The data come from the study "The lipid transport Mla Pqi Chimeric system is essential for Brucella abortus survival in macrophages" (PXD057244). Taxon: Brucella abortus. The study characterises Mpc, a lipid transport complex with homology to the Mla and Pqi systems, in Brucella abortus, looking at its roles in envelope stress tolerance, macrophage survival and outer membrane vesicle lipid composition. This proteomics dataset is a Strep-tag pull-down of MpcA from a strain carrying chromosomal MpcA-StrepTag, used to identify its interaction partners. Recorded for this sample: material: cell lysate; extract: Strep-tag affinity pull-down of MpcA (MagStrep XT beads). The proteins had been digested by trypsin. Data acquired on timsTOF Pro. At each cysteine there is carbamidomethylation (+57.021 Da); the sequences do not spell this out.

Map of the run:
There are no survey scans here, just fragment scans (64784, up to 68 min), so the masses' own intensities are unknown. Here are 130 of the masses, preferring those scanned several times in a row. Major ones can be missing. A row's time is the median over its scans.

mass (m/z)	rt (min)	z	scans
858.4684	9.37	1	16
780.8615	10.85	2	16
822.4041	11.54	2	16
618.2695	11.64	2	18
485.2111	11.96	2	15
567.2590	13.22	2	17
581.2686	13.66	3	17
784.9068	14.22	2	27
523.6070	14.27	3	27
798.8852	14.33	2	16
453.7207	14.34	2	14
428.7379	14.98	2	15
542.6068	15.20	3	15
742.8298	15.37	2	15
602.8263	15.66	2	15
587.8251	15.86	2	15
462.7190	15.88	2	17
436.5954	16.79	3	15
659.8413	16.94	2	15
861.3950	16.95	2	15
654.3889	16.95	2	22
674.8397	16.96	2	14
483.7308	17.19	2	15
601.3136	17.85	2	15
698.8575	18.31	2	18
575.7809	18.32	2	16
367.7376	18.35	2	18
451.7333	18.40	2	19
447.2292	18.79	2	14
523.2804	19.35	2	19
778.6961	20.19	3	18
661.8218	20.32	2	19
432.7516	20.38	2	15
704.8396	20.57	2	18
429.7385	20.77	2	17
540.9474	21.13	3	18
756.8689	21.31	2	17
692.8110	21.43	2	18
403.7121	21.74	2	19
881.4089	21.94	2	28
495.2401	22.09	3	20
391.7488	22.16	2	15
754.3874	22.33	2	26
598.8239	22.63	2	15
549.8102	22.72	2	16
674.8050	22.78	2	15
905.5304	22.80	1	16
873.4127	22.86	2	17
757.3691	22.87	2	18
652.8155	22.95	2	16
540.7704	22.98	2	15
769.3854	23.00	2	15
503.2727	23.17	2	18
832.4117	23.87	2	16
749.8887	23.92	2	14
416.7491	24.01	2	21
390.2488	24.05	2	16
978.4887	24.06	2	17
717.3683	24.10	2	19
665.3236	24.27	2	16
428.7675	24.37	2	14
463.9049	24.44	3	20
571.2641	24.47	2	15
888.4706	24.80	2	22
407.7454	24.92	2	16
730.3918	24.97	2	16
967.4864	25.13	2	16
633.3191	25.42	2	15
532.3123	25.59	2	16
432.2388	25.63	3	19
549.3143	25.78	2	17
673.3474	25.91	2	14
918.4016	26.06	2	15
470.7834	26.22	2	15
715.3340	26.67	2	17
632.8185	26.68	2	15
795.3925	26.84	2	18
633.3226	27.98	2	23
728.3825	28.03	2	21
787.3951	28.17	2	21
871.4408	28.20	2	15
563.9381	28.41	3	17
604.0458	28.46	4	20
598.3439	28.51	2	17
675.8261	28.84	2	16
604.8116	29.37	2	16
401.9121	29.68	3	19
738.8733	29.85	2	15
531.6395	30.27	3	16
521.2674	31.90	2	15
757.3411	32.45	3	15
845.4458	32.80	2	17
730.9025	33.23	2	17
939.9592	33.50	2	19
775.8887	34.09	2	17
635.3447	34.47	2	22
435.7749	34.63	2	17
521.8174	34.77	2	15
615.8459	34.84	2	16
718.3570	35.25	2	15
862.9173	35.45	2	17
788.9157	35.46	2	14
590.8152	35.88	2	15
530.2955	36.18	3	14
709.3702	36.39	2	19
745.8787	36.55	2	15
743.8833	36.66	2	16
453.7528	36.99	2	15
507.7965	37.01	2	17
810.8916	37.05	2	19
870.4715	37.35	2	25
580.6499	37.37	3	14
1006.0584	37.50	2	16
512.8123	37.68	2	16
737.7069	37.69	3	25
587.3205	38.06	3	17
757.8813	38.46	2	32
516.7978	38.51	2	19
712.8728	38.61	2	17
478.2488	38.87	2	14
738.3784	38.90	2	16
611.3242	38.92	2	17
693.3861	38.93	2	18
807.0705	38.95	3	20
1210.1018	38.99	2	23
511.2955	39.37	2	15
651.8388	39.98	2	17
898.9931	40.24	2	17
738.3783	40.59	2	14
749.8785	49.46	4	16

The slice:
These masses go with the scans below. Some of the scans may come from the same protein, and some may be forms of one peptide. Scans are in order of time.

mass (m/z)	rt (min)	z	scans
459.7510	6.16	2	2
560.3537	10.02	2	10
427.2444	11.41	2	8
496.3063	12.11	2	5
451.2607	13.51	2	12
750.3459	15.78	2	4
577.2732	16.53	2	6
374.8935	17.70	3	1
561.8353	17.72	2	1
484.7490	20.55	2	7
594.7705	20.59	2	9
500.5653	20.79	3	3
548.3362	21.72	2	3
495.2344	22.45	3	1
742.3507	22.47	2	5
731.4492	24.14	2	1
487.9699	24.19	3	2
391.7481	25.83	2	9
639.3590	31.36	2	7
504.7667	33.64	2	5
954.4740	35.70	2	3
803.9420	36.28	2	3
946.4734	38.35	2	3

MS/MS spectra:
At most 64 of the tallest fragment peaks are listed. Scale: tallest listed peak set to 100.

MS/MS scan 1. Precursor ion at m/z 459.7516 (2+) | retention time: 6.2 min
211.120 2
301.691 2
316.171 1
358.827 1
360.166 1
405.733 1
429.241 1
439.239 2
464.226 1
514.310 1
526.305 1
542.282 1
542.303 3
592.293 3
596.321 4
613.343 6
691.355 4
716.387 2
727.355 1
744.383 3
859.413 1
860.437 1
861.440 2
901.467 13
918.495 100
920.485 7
Top candidate: RAVQSAMR (99%)
Source protein: Small ribosomal subunit protein uS3 (rpsC, Q57CR4)
Explained peaks: {"b2-17": 211.120, "y3-17": 360.166, "y4": 464.226, "a5": 514.310, "b5": 542.303, "y5": 592.293, "b6-17": 596.321, "b6": 613.343, "y6": 691.355, "a7": 716.387, "b7-17": 727.355, "b7": 744.383, "parent": 918.495}

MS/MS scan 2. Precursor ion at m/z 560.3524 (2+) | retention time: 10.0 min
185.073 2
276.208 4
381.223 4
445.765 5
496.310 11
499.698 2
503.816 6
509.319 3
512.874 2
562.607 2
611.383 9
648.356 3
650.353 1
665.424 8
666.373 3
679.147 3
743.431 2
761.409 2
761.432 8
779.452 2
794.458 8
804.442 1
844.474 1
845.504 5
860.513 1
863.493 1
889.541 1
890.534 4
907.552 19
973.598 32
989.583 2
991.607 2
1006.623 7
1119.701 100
Top candidate: IVIERPHKK (99%)
Source protein: Small ribosomal subunit protein uS3 (rpsC, Q57CR4)
Explained peaks: {"y7-17^2": 445.765, "y8^2": 503.816, "y4": 509.319, "b5": 611.383, "y5": 665.424, "y6": 794.458, "b7": 845.504, "y7-18": 889.541, "y7-17": 890.534, "y7": 907.552, "b8": 973.598, "y8-17": 989.583, "y8": 1006.623, "parent": 1119.701}

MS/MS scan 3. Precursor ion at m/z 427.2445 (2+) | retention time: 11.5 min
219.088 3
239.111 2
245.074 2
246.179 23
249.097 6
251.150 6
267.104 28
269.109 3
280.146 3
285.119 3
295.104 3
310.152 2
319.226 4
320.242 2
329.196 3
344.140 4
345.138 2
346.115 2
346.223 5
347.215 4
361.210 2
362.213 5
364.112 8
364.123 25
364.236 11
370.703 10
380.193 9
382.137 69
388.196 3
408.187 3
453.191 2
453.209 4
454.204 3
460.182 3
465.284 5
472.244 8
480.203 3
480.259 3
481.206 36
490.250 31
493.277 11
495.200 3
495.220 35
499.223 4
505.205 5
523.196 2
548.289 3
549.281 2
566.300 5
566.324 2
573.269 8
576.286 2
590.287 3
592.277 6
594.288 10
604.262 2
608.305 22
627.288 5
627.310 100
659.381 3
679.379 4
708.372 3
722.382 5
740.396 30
Top candidate: LLHEDVK (99%)
Source protein: Small ribosomal subunit protein uS3 (rpsC, Q57CR4)
Explained peaks: {"y2": 246.179, "int LH": 251.150, "b3-18": 346.223, "y3": 361.210, "int HED-18": 364.123, "b3": 364.236, "y6^2": 370.703, "int LHE": 380.193, "int HED": 382.137, "a4": 465.284, "y4-18": 472.244, "int HEDV": 481.206, "y4": 490.250, "b4": 493.277, "int LHED": 495.220, "b5-18": 590.287, "b5": 608.305, "y5": 627.310, "y6-18": 722.382, "y6": 740.396}

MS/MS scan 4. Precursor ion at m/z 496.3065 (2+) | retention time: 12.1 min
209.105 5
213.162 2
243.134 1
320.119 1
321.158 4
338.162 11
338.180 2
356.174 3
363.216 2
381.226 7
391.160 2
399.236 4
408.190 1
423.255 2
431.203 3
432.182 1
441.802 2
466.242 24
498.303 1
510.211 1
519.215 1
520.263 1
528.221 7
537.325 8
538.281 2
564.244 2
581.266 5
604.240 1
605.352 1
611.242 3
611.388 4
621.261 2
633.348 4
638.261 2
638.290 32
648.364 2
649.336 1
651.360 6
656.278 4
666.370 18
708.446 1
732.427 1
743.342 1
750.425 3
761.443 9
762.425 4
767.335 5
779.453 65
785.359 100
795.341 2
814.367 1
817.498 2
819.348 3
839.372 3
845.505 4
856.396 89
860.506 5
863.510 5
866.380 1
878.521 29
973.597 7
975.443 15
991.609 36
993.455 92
Compared with scan 2, this peptide measures about 128.09 Da lighter. The peaks in common include that scan's b5 and b7. Moved by the same mass: scan 2's y4 to 381.226 (y3 here), y5 to 537.325 (y4 here), y6 to 666.370 (y5 here), y7 to 779.453 (y6 here), y8 to 878.521 (y7 here).
Top candidate: IVIERPHK (99%)
Source protein: Small ribosomal subunit protein uS3 (rpsC, Q57CR4)
Explained peaks: {"b2": 213.162, "y3-18": 363.216, "y3": 381.226, "int IER": 399.236, "b7^2": 423.255, "int VIER": 498.303, "int ERPH": 520.263, "y4": 537.325, "b5": 611.388, "y5-18": 648.364, "y5-17": 649.336, "y5": 666.370, "b6": 708.446, "y6-18": 761.443, "y6-17": 762.425, "y6": 779.453, "b7": 845.505, "y7-18": 860.506, "y7": 878.521, "parent": 991.609}
Apparently also in the isolation window: HAFGDQYR/2 at m/z 497.23, with b2 209.105, y2 338.180, b3 356.174, y3 466.242, b5 528.221, y4 581.266, y5 638.290, b6 656.278, y6 785.359, b7 819.348, y7 856.396

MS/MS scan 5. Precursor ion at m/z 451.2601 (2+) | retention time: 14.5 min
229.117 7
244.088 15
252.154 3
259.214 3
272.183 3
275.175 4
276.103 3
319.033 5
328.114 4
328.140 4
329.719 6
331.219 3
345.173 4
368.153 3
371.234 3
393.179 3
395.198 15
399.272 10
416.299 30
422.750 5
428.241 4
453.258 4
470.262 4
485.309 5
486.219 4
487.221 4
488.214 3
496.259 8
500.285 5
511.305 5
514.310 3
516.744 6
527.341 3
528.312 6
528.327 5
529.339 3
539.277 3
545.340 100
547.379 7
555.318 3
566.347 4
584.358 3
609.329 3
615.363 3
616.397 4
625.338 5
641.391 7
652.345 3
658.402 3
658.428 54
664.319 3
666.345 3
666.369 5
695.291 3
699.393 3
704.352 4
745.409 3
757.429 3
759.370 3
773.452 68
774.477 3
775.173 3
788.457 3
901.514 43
Top candidate: GADIEKLR (99%)
Source protein: Small ribosomal subunit protein uS3 (rpsC, Q57CR4)
Explained peaks: {"int DI": 229.117, "b3": 244.088, "y5^2": 329.719, "y3-17": 399.272, "y3": 416.299, "y7^2": 422.750, "b5": 486.219, "y4-17": 528.312, "y4": 545.340, "y5-17": 641.391, "y5": 658.428, "y6": 773.452, "parent": 901.514}

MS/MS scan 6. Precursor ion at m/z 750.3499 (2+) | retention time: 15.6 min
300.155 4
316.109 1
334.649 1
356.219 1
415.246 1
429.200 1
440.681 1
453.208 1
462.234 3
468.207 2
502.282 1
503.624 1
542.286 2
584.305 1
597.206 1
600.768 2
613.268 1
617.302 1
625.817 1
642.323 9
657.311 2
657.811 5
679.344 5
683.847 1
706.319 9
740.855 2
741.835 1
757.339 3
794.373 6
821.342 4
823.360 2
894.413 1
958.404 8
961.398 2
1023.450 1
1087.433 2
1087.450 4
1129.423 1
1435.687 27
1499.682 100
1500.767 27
Top candidate: GEILEHDPM(ox)ASER (90%)
Source protein: Small ribosomal subunit protein uS3 (rpsC, Q57CR4)
Explained peaks: {"b3": 300.155, "y4": 462.234, "b5": 542.286, "y10^2": 600.768, "y6-64": 642.323, "y11^2": 657.311, "b6": 679.344, "y6": 706.319, "parent-17^2": 741.835, "b7": 794.373, "y7": 821.342, "y8": 958.404, "y9-64": 1023.450, "y9": 1087.450, "parent": 1499.682}

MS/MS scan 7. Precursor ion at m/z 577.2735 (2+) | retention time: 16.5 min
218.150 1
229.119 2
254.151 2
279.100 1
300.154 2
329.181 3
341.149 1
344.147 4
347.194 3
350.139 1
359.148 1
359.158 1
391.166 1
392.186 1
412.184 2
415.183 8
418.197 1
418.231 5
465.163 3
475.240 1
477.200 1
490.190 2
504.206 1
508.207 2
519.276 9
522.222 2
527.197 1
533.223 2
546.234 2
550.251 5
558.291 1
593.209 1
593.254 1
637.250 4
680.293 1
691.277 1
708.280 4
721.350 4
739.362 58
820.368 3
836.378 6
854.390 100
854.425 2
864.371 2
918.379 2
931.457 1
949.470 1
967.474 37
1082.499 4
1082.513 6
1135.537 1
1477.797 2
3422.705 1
Top candidate: ADIDYGTAEAK (99%)
Source protein: Small ribosomal subunit protein uS3 (rpsC, Q57CR4)
Explained peaks: {"y2": 218.150, "int DI": 229.119, "int DY": 279.100, "b3": 300.154, "y3-18": 329.181, "int DID": 344.147, "y3": 347.194, "int GTAE": 359.158, "b4": 415.183, "y4": 418.231, "y9-18^2": 475.240, "y5": 519.276, "y6-18": 558.291, "y7-18": 721.350, "y7": 739.362, "y8-18": 836.378, "y8": 854.390, "b9-18": 918.379, "y9-18": 949.470, "y9": 967.474, "y10": 1082.499}

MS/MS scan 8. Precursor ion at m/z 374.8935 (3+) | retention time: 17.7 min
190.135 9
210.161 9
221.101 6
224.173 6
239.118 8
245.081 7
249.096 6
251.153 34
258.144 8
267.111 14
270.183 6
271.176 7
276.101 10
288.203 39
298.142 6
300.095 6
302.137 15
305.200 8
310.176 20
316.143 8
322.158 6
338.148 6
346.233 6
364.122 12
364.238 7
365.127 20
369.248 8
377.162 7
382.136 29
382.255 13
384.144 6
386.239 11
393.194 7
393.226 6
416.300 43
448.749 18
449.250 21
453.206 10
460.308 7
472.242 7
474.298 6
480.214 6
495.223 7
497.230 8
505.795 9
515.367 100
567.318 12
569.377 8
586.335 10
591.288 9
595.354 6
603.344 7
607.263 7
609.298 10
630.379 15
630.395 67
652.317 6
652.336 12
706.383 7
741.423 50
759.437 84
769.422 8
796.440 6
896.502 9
Relative to scan 3, this peptide measures about 269.18 Da heavier. The peaks in common include scan 3's b3. Shifted by that mass: scan 3's y2 to 515.367 (y4 here), y3 to 630.395 (y5 here), y4 to 759.437 (y6 here), y5 to 896.502 (y7 here).
Top candidate: LLHEDVKIR (99%)
Source protein: Small ribosomal subunit protein uS3 (rpsC, Q57CR4)
Explained peaks: {"int HE": 267.111, "y2-17": 271.176, "y2": 288.203, "b3": 364.238, "int HED": 382.136, "y3": 416.300, "y7^2": 448.749, "int EDVK": 472.242, "int LHED": 495.223, "y4": 515.367, "y5": 630.395, "y6-18": 741.423, "y6": 759.437, "y7": 896.502}

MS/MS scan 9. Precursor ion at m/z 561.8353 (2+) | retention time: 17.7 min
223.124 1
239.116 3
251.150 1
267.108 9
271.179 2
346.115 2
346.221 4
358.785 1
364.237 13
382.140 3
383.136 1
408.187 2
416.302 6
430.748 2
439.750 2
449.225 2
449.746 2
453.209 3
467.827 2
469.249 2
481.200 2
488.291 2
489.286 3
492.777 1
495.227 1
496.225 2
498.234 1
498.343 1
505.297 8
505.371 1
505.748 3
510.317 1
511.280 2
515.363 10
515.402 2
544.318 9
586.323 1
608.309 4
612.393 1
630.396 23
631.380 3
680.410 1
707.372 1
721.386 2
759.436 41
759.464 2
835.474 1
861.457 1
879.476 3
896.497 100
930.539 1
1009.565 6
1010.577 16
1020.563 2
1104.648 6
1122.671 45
The same neutral mass as scan 8, at another charge and at about the same time. The peaks in common include scan 8's b3, y3, y4, y5, y6 and y7.
Top candidate: LLHEDVKIR (99%)
Source protein: Small ribosomal subunit protein uS3 (rpsC, Q57CR4)
Explained peaks: {"int HE-28": 239.116, "int LH": 251.150, "int HE": 267.108, "y2-17": 271.179, "b3-18": 346.221, "b3": 364.237, "int HED": 382.140, "y3": 416.302, "y7-18^2": 439.750, "y4-17": 498.343, "y8^2": 505.297, "y4": 515.363, "b5": 608.309, "y5-18": 612.393, "y5": 630.396, "b6": 707.372, "y6": 759.436, "b7": 835.474, "y7-17": 879.476, "y7": 896.497, "b8-18": 930.539, "y8": 1009.565, "parent": 1122.671}

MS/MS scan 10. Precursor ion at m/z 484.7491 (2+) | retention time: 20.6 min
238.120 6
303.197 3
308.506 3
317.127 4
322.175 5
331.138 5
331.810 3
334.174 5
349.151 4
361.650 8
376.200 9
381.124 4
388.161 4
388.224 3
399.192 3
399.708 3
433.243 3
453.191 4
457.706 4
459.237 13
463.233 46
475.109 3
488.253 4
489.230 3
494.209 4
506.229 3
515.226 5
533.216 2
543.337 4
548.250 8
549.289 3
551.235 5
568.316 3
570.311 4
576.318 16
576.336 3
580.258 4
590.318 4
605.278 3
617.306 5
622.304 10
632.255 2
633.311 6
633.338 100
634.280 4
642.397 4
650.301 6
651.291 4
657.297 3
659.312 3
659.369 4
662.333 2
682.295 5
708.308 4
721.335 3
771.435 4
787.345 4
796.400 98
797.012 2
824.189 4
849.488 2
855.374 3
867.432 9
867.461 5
Top candidate: TAYGICGVK (99%)
Source protein: Small ribosomal subunit protein uS3 (rpsC, Q57CR4)
Explained peaks: {"y3": 303.197, "int CGV": 317.127, "int YGI": 334.174, "int GICG": 388.161, "y4": 463.233, "b5-18": 488.253, "int YGIC": 494.209, "y5": 576.318, "y6": 633.338, "y7": 796.400, "y8": 867.432}

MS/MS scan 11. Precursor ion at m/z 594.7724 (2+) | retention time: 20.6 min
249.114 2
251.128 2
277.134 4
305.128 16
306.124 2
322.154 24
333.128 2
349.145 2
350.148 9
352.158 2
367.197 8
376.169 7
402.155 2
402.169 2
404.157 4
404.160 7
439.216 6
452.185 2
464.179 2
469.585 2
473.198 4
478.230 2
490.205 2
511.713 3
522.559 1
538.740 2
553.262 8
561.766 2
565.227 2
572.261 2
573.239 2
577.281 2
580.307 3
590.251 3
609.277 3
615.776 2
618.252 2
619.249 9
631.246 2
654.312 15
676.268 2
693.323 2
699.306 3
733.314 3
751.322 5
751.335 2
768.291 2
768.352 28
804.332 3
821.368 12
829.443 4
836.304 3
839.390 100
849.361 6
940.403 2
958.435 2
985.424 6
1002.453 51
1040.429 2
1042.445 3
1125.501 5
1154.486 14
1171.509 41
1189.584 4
Top candidate: WYANTGEYGK (99%)
Source protein: Small ribosomal subunit protein uS3 (rpsC, Q57CR4)
Explained peaks: {"y5^2": 277.134, "a2": 322.154, "b2": 350.148, "y3": 367.197, "y7-17^2": 376.169, "y4-18": 478.230, "y5": 553.262, "b5-17": 619.249, "y6": 654.312, "b6-17": 676.268, "y7-17": 751.322, "y7": 768.352, "b7-18": 804.332, "y8": 839.390, "y9": 1002.453}

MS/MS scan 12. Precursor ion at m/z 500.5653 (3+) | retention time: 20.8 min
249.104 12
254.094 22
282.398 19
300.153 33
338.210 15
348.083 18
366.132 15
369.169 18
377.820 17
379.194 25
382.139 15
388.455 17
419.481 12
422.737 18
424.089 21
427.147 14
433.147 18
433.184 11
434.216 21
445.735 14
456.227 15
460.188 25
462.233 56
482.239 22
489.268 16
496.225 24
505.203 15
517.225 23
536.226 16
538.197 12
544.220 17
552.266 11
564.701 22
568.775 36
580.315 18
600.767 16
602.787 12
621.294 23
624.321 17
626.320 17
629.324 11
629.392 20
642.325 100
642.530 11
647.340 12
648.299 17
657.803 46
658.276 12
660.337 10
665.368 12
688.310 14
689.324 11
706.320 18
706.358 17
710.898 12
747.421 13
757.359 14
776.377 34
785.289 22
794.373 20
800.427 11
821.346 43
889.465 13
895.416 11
Same neutral mass as scan 6, in a different charge state, but 5 min later. The peaks in common include scan 6's b3, b7, y4, y6, y7 and y10^2.
Top candidate: GEILEHDPM(ox)ASER (90%)
Source protein: Small ribosomal subunit protein uS3 (rpsC, Q57CR4)
Explained peaks: {"b3": 300.153, "y4": 462.233, "y9^2": 544.220, "y10-64^2": 568.775, "y10^2": 600.767, "y6-64": 642.325, "y11-18^2": 648.299, "y6-18": 688.310, "y6": 706.320, "b7": 794.373, "y7": 821.346}

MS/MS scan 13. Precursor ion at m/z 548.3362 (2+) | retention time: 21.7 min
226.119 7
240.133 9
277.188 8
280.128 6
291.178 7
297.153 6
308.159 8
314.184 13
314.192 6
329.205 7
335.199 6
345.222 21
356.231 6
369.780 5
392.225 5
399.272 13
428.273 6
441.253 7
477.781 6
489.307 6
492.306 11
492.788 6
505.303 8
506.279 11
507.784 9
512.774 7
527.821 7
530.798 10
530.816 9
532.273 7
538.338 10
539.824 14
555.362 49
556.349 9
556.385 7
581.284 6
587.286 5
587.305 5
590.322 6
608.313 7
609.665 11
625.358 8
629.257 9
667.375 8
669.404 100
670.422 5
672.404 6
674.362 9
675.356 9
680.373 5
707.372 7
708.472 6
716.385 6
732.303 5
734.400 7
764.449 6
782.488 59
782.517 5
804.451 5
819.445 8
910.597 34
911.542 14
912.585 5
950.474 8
Top candidate: GQKINPIGLR (99%)
Source protein: Small ribosomal subunit protein uS3 (rpsC, Q57CR4)
Explained peaks: {"b3-17": 297.153, "b3": 314.184, "y6^2": 335.199, "y3": 345.222, "int KIN": 356.231, "y5-17": 538.338, "parent-17^2": 539.824, "y5": 555.362, "y6": 669.404, "y7": 782.488, "y8": 910.597}

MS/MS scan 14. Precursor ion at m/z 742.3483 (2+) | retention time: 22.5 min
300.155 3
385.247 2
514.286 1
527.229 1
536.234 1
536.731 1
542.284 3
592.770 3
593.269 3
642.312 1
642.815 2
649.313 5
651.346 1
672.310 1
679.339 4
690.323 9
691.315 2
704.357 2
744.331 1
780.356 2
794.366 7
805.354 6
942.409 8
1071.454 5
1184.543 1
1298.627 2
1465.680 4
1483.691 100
Against scan 12, this peptide measures about 15.99 Da lighter. Recurring here: that scan's b3 and b7. Shifted by that mass, divided by the ion's charge: that scan's y6 to 690.323, y7 to 805.354, y9^2 to 536.234, y10^2 to 592.770.
Top candidate: GEILEHDPMASER (99%)
Source protein: Small ribosomal subunit protein uS3 (rpsC, Q57CR4)
Explained peaks: {"b3": 300.155, "a5": 514.286, "y9-18^2": 527.229, "y9^2": 536.234, "y9^2 iso1": 536.731, "b5": 542.284, "y10^2": 592.770, "y5": 593.269, "y11^2": 649.313, "a6": 651.346, "y6-18": 672.310, "b6": 679.339, "y6": 690.323, "b7": 794.366, "y7": 805.354, "y8": 942.409, "y9": 1071.454, "y10": 1184.543, "parent": 1483.691}

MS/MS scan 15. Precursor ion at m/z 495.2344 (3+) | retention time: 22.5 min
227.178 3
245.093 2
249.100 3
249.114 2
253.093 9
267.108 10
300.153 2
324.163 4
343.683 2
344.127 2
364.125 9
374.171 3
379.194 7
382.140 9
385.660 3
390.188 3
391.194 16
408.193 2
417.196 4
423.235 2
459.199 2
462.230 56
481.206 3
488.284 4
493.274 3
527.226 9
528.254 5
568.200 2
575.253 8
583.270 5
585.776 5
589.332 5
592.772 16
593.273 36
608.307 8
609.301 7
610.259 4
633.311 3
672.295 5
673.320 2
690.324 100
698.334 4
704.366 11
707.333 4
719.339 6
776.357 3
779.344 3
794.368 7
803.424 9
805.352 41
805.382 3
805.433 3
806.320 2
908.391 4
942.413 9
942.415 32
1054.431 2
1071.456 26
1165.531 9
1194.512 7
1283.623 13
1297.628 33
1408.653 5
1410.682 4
The same neutral mass as scan 14, at another charge and at about the same time. Recurring here: that scan's b3, b7, y5, y6, y7, y8, y9 and y10^2.
Top candidate: GEILEHDPMASER (99%)
Source protein: Small ribosomal subunit protein uS3 (rpsC, Q57CR4)
Explained peaks: {"int EH-18": 249.100, "int HD": 253.093, "int EH": 267.108, "b3": 300.153, "int DPM": 344.127, "y3-17": 374.171, "y3": 391.194, "y4": 462.230, "int ILEH": 493.274, "y9-18^2": 527.226, "y10^2": 592.772, "y5": 593.273, "y6": 690.324, "b7-18": 776.357, "b7": 794.368, "y7": 805.352, "y8": 942.413, "y9-17": 1054.431, "y9": 1071.456, "y11": 1297.628, "y12-18": 1408.653}
Apparently also in the isolation window: AELDDHVDTIAER/3 at m/z 495.24, with y4 488.284, y5 589.332, y7 803.424, y11 1283.623

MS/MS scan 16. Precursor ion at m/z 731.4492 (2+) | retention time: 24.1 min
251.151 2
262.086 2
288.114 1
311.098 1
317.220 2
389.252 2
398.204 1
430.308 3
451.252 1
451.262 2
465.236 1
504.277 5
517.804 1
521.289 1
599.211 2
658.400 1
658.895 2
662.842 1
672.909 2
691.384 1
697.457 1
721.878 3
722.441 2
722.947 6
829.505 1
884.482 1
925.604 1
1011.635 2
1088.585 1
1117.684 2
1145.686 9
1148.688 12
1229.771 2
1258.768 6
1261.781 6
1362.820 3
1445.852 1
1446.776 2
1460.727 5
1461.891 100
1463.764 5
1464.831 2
Top candidate: VTIHSARPGIIIGK (99%)
Source protein: Small ribosomal subunit protein uS3 (rpsC, Q57CR4)
Explained peaks: {"y3": 317.220, "y4": 430.308, "b9-18^2": 451.252, "b4": 451.262, "b13^2": 658.400, "y13-18^2": 672.909, "y7": 697.457, "parent-18^2": 722.441, "parent-17^2": 722.947, "y10": 1011.635, "a11": 1117.684, "b11": 1145.686, "y11": 1148.688, "b12": 1258.768, "y12": 1261.781, "y13": 1362.820, "parent": 1461.891}

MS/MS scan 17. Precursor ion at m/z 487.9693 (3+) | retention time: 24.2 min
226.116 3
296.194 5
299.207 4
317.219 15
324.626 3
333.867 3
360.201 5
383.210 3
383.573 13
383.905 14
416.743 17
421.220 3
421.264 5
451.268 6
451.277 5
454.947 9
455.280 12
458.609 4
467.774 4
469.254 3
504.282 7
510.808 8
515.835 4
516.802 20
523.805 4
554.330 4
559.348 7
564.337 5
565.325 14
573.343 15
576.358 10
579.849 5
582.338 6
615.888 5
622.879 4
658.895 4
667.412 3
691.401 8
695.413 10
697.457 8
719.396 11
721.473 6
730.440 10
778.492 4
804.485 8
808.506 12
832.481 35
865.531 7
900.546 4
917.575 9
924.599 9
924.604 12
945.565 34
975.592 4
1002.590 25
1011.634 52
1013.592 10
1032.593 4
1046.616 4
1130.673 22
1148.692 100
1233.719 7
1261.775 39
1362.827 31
Same neutral mass as scan 16, in a different charge state and at about the same time. Recurring here: scan 16's b4, y3, y7, y10, y11, y12 and y13.
Top candidate: VTIHSARPGIIIGK (99%)
Source protein: Small ribosomal subunit protein uS3 (rpsC, Q57CR4)
Explained peaks: {"b3-18": 296.194, "y3-18": 299.207, "y3": 317.219, "y12^3": 421.264, "b4": 451.268, "y13^3": 454.947, "y13^3 iso1": 455.280, "b10^2": 516.802, "b11-18^2": 564.337, "b11^2": 573.343, "y12-17^2": 622.879, "y7": 697.457, "y9": 924.599, "y10": 1011.634, "b10": 1032.593, "y11-18": 1130.673, "y11": 1148.692, "y12": 1261.775, "y13": 1362.827}

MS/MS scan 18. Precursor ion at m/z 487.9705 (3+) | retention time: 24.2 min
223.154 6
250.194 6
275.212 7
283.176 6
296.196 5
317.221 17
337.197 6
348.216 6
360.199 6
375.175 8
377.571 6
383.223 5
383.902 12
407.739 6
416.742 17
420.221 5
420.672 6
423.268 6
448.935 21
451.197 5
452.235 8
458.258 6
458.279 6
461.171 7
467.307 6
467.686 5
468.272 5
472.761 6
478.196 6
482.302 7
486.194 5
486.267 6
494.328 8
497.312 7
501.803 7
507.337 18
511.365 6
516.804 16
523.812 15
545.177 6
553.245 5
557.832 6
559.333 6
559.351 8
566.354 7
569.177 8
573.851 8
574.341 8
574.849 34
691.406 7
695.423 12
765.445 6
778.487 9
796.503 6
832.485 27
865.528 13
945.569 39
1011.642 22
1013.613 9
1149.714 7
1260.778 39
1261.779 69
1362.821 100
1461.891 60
Same precursor as scan 17 and at about the same time. Shared peaks include scan 17's b10^2, y3, y10, y12 and y13.
Top candidate: VTIHSARPGIIIGK (99%)
Source protein: Small ribosomal subunit protein uS3 (rpsC, Q57CR4)
Explained peaks: {"b3-18": 296.196, "y3": 317.221, "b7^2": 383.223, "int HSAR": 452.235, "parent-17^3": 482.302, "y10-18^2": 497.312, "b10^2": 516.804, "y11^2": 574.849, "b7": 765.445, "y10": 1011.642, "y12": 1261.779, "y13": 1362.821, "parent": 1461.891}

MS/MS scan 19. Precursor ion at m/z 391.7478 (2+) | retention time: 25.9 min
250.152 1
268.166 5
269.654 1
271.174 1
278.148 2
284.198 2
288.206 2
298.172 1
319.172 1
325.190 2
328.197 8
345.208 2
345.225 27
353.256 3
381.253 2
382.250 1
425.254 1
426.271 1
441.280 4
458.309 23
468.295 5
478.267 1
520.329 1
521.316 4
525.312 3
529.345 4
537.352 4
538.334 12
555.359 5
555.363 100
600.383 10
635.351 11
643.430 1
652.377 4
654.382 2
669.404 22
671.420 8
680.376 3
Relative to scan 13, this peptide measures about 313.18 Da lighter. Shared peaks include scan 13's y3, y5 and y6.
Top candidate: INPIGLR (99%)
Source protein: Small ribosomal subunit protein uS3 (rpsC, Q57CR4)
Explained peaks: {"int PIG": 268.166, "y2-17": 271.174, "int IGL": 284.198, "y2": 288.206, "b3": 325.190, "y3-17": 328.197, "y3": 345.225, "int PIGL": 381.253, "y4-17": 441.280, "y4": 458.309, "b5-17": 478.267, "y5-17": 538.334, "y5": 555.363, "y6-17": 652.377, "y6": 669.404}

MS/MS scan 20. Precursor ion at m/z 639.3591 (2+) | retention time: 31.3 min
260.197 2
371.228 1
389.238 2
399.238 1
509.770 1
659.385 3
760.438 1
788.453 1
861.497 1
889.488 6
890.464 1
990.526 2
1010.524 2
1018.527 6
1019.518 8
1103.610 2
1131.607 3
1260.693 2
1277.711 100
Top candidate: IREFLTEELK (99%)
Source protein: Small ribosomal subunit protein uS3 (rpsC, Q57CR4)
Explained peaks: {"y2": 260.197, "y3-18": 371.228, "y3": 389.238, "b3": 399.238, "b8^2": 509.770, "b5": 659.385, "b6": 760.438, "b7": 889.488, "y8-18": 990.526, "b8": 1018.527, "a9": 1103.610, "b9": 1131.607, "parent": 1277.711}

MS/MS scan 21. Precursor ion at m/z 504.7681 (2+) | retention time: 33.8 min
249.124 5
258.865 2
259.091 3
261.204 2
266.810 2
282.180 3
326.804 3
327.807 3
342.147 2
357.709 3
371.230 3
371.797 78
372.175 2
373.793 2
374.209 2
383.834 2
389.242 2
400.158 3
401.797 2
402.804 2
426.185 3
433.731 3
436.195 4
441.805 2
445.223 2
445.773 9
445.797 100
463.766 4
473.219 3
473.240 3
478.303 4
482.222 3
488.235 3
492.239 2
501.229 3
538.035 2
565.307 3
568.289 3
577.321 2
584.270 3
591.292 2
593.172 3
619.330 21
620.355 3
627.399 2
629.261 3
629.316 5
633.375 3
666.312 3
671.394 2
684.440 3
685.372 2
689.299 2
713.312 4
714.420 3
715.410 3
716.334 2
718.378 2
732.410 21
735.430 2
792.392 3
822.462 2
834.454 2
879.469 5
Top candidate: EFLTEELK (98%)
Source protein: Small ribosomal subunit protein uS3 (rpsC, Q57CR4)
Explained peaks: {"a2": 249.124, "y6-18^2": 357.709, "y3-18": 371.230, "y3": 389.242, "b4-18": 473.240, "y5": 619.330, "y6": 732.410, "y7": 879.469}

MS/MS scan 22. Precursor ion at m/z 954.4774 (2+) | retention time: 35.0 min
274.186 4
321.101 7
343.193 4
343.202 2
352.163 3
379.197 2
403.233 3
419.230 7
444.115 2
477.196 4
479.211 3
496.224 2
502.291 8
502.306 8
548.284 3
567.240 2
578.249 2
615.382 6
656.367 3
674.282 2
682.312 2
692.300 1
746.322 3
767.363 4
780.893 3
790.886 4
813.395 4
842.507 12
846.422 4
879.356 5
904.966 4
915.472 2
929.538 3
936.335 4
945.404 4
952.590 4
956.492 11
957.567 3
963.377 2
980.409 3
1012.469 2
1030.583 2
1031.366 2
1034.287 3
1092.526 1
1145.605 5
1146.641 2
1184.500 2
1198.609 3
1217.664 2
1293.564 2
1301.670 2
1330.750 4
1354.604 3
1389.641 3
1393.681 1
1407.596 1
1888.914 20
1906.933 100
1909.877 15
Top candidate: LSEM(ox)TNADTSLNIVEVR (99%)
Source protein: Small ribosomal subunit protein uS3 (rpsC, Q57CR4)
Explained peaks: {"y2": 274.186, "y3": 403.233, "b4": 477.196, "y4": 502.291, "b5": 578.249, "y5": 615.382, "b6-18": 674.282, "b6": 692.300, "y14-18^2": 780.893, "y7": 842.507, "y8": 929.538, "y9": 1030.583, "y10": 1145.605, "b12": 1293.564, "b13-17": 1389.641}

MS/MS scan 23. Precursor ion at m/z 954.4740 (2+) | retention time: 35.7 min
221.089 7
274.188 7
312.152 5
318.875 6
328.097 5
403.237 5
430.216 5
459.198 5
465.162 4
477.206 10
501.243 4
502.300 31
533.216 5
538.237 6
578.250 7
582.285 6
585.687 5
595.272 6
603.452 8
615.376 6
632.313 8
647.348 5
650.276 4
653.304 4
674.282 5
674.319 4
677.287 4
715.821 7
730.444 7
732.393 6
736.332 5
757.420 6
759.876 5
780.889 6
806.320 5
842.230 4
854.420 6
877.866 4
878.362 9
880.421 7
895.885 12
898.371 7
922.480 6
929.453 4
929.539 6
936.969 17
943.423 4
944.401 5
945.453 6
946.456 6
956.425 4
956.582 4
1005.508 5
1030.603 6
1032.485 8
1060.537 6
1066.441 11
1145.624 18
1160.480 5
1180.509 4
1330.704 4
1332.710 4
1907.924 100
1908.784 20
Same precursor as scan 22. The peaks in common include that scan's b5, y2, y3, y4, y5, y8, y9 and y10.
Top candidate: LSEM(ox)TNADTSLNIVEVR (99%)
Source protein: Small ribosomal subunit protein uS3 (rpsC, Q57CR4)
Explained peaks: {"y2": 274.188, "b3-18": 312.152, "y3": 403.237, "b4-18": 459.198, "b4": 477.206, "y4": 502.300, "b5": 578.250, "y5": 615.376, "b6-18": 674.282, "y14-18^2": 780.889, "y15^2": 854.420, "b8": 878.362, "parent-64^2": 922.480, "y8": 929.539, "y9": 1030.603, "b10": 1066.441, "y10": 1145.624, "y12": 1330.704}

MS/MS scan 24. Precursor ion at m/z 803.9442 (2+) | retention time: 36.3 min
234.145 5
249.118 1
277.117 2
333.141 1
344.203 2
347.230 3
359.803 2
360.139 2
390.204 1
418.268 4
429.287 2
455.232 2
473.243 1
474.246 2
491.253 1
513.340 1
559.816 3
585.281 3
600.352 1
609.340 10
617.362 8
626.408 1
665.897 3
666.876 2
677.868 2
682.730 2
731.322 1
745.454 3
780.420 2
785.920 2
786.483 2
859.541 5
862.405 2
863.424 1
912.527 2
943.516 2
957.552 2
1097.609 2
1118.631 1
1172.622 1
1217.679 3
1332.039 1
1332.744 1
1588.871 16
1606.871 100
Top candidate: EFLTEELKQAAISK (99%)
Source protein: Small ribosomal subunit protein uS3 (rpsC, Q57CR4)
Explained peaks: {"y2": 234.145, "a2": 249.118, "b2": 277.117, "y3": 347.230, "int TEE": 360.139, "b3": 390.204, "y4": 418.268, "b4-18": 473.243, "b4": 491.253, "y11^2": 609.340, "y6": 617.362, "b6-18": 731.322, "y7": 745.454, "b7": 862.405, "y11": 1217.679, "parent": 1606.871}

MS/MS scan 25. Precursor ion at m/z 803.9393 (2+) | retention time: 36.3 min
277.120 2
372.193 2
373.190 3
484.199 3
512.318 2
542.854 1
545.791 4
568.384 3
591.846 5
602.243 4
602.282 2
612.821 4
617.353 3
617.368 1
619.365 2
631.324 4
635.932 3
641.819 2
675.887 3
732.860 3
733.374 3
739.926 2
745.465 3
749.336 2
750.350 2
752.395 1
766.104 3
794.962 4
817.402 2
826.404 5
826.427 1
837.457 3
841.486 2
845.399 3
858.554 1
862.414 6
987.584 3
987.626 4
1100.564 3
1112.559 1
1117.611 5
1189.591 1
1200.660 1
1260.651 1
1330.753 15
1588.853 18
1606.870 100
Same precursor as scan 24 and at about the same time. The peaks in common include scan 24's b2, b7, y6 and y7.
Top candidate: EFLTEELKQAAISK (99%)
Source protein: Small ribosomal subunit protein uS3 (rpsC, Q57CR4)
Explained peaks: {"b2": 277.120, "b3-18": 372.193, "b5-18": 602.282, "y6": 617.368, "y7": 745.465, "b6": 749.336, "y8": 858.554, "b7": 862.414, "y9": 987.584, "b9-18": 1100.564, "b10": 1189.591, "y11-17": 1200.660, "b11": 1260.651, "y12": 1330.753, "parent": 1606.870}

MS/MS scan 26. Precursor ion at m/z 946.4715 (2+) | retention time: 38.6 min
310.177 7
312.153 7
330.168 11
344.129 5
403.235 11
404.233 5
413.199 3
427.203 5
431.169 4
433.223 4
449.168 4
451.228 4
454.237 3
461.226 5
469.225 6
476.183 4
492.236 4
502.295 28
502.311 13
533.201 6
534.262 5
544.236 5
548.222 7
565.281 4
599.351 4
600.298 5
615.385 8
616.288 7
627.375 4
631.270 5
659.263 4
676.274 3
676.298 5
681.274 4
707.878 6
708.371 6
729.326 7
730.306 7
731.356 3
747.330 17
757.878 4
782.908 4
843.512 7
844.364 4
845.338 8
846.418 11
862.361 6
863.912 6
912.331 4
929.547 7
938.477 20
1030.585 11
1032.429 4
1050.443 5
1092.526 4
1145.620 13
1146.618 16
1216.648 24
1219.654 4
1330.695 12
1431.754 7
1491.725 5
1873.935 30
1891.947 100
Against scan 23, the neutral mass is about 16.01 Da lighter. The peaks in common include scan 23's y3, y4, y5, y8, y9, y10 and y12. Shifted by that mass, divided by the ion's charge: scan 23's b8 to 862.361, b10 to 1050.443, y15^2 to 846.418.
Top candidate: LSEMTNADTSLNIVEVR (99%)
Source protein: Small ribosomal subunit protein uS3 (rpsC, Q57CR4)
Explained peaks: {"b3-18": 312.153, "b3": 330.168, "y3": 403.235, "int SEMT": 449.168, "int EMTN": 476.183, "y4": 502.295, "b5-18": 544.236, "y5": 615.385, "b6-17": 659.263, "b6": 676.298, "b7-18": 729.326, "b7-17": 730.306, "b7": 747.330, "b8-18": 844.364, "b8-17": 845.338, "y15^2": 846.418, "b8": 862.361, "y8": 929.547, "y9": 1030.585, "b10-18": 1032.429, "b10": 1050.443, "y10": 1145.620, "y10 iso1": 1146.618, "y11": 1216.648, "y12": 1330.695, "y13": 1431.754, "parent": 1891.947}

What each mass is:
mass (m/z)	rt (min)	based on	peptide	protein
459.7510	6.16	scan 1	RAVQSAMR	rpsC
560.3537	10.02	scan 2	IVIERPHKK	rpsC
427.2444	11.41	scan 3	LLHEDVK	rpsC
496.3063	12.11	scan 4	IVIERPHK	rpsC
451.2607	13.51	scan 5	GADIEKLR	rpsC
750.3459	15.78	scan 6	GEILEHDPM(ox)ASER	rpsC
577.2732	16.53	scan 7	ADIDYGTAEAK	rpsC
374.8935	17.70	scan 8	LLHEDVKIR	rpsC
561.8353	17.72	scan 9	LLHEDVKIR	rpsC
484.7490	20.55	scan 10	TAYGICGVK	rpsC
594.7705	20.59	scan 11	WYANTGEYGK	rpsC
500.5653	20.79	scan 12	GEILEHDPM(ox)ASER	rpsC
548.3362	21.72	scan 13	GQKINPIGLR	rpsC
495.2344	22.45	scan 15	GEILEHDPMASER	rpsC
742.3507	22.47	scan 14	GEILEHDPMASER	rpsC
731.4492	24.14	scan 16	VTIHSARPGIIIGK	rpsC
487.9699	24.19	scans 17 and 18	VTIHSARPGIIIGK	rpsC
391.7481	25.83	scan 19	INPIGLR	rpsC
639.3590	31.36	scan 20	IREFLTEELK	rpsC
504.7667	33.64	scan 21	EFLTEELK	rpsC
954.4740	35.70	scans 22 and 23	LSEM(ox)TNADTSLNIVEVR	rpsC
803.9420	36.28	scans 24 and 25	EFLTEELKQAAISK	rpsC
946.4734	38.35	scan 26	LSEMTNADTSLNIVEVR	rpsC

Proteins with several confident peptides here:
- Scans 1, 2, 3, 4, 5, 6, 7, 8, 9, 10, 11, 12, 13, 14, 15, 16, 17, 18, 19, 20, 21, 22, 23, 24, 25 and 26: 17 peptides of Small ribosomal subunit protein uS3 (rpsC, Q57CR4). These scans cover residues 2-11, 22-63, 66-79, 81-88, 91-107, 136-143, 180-199 and 205-217 of its 236 residues.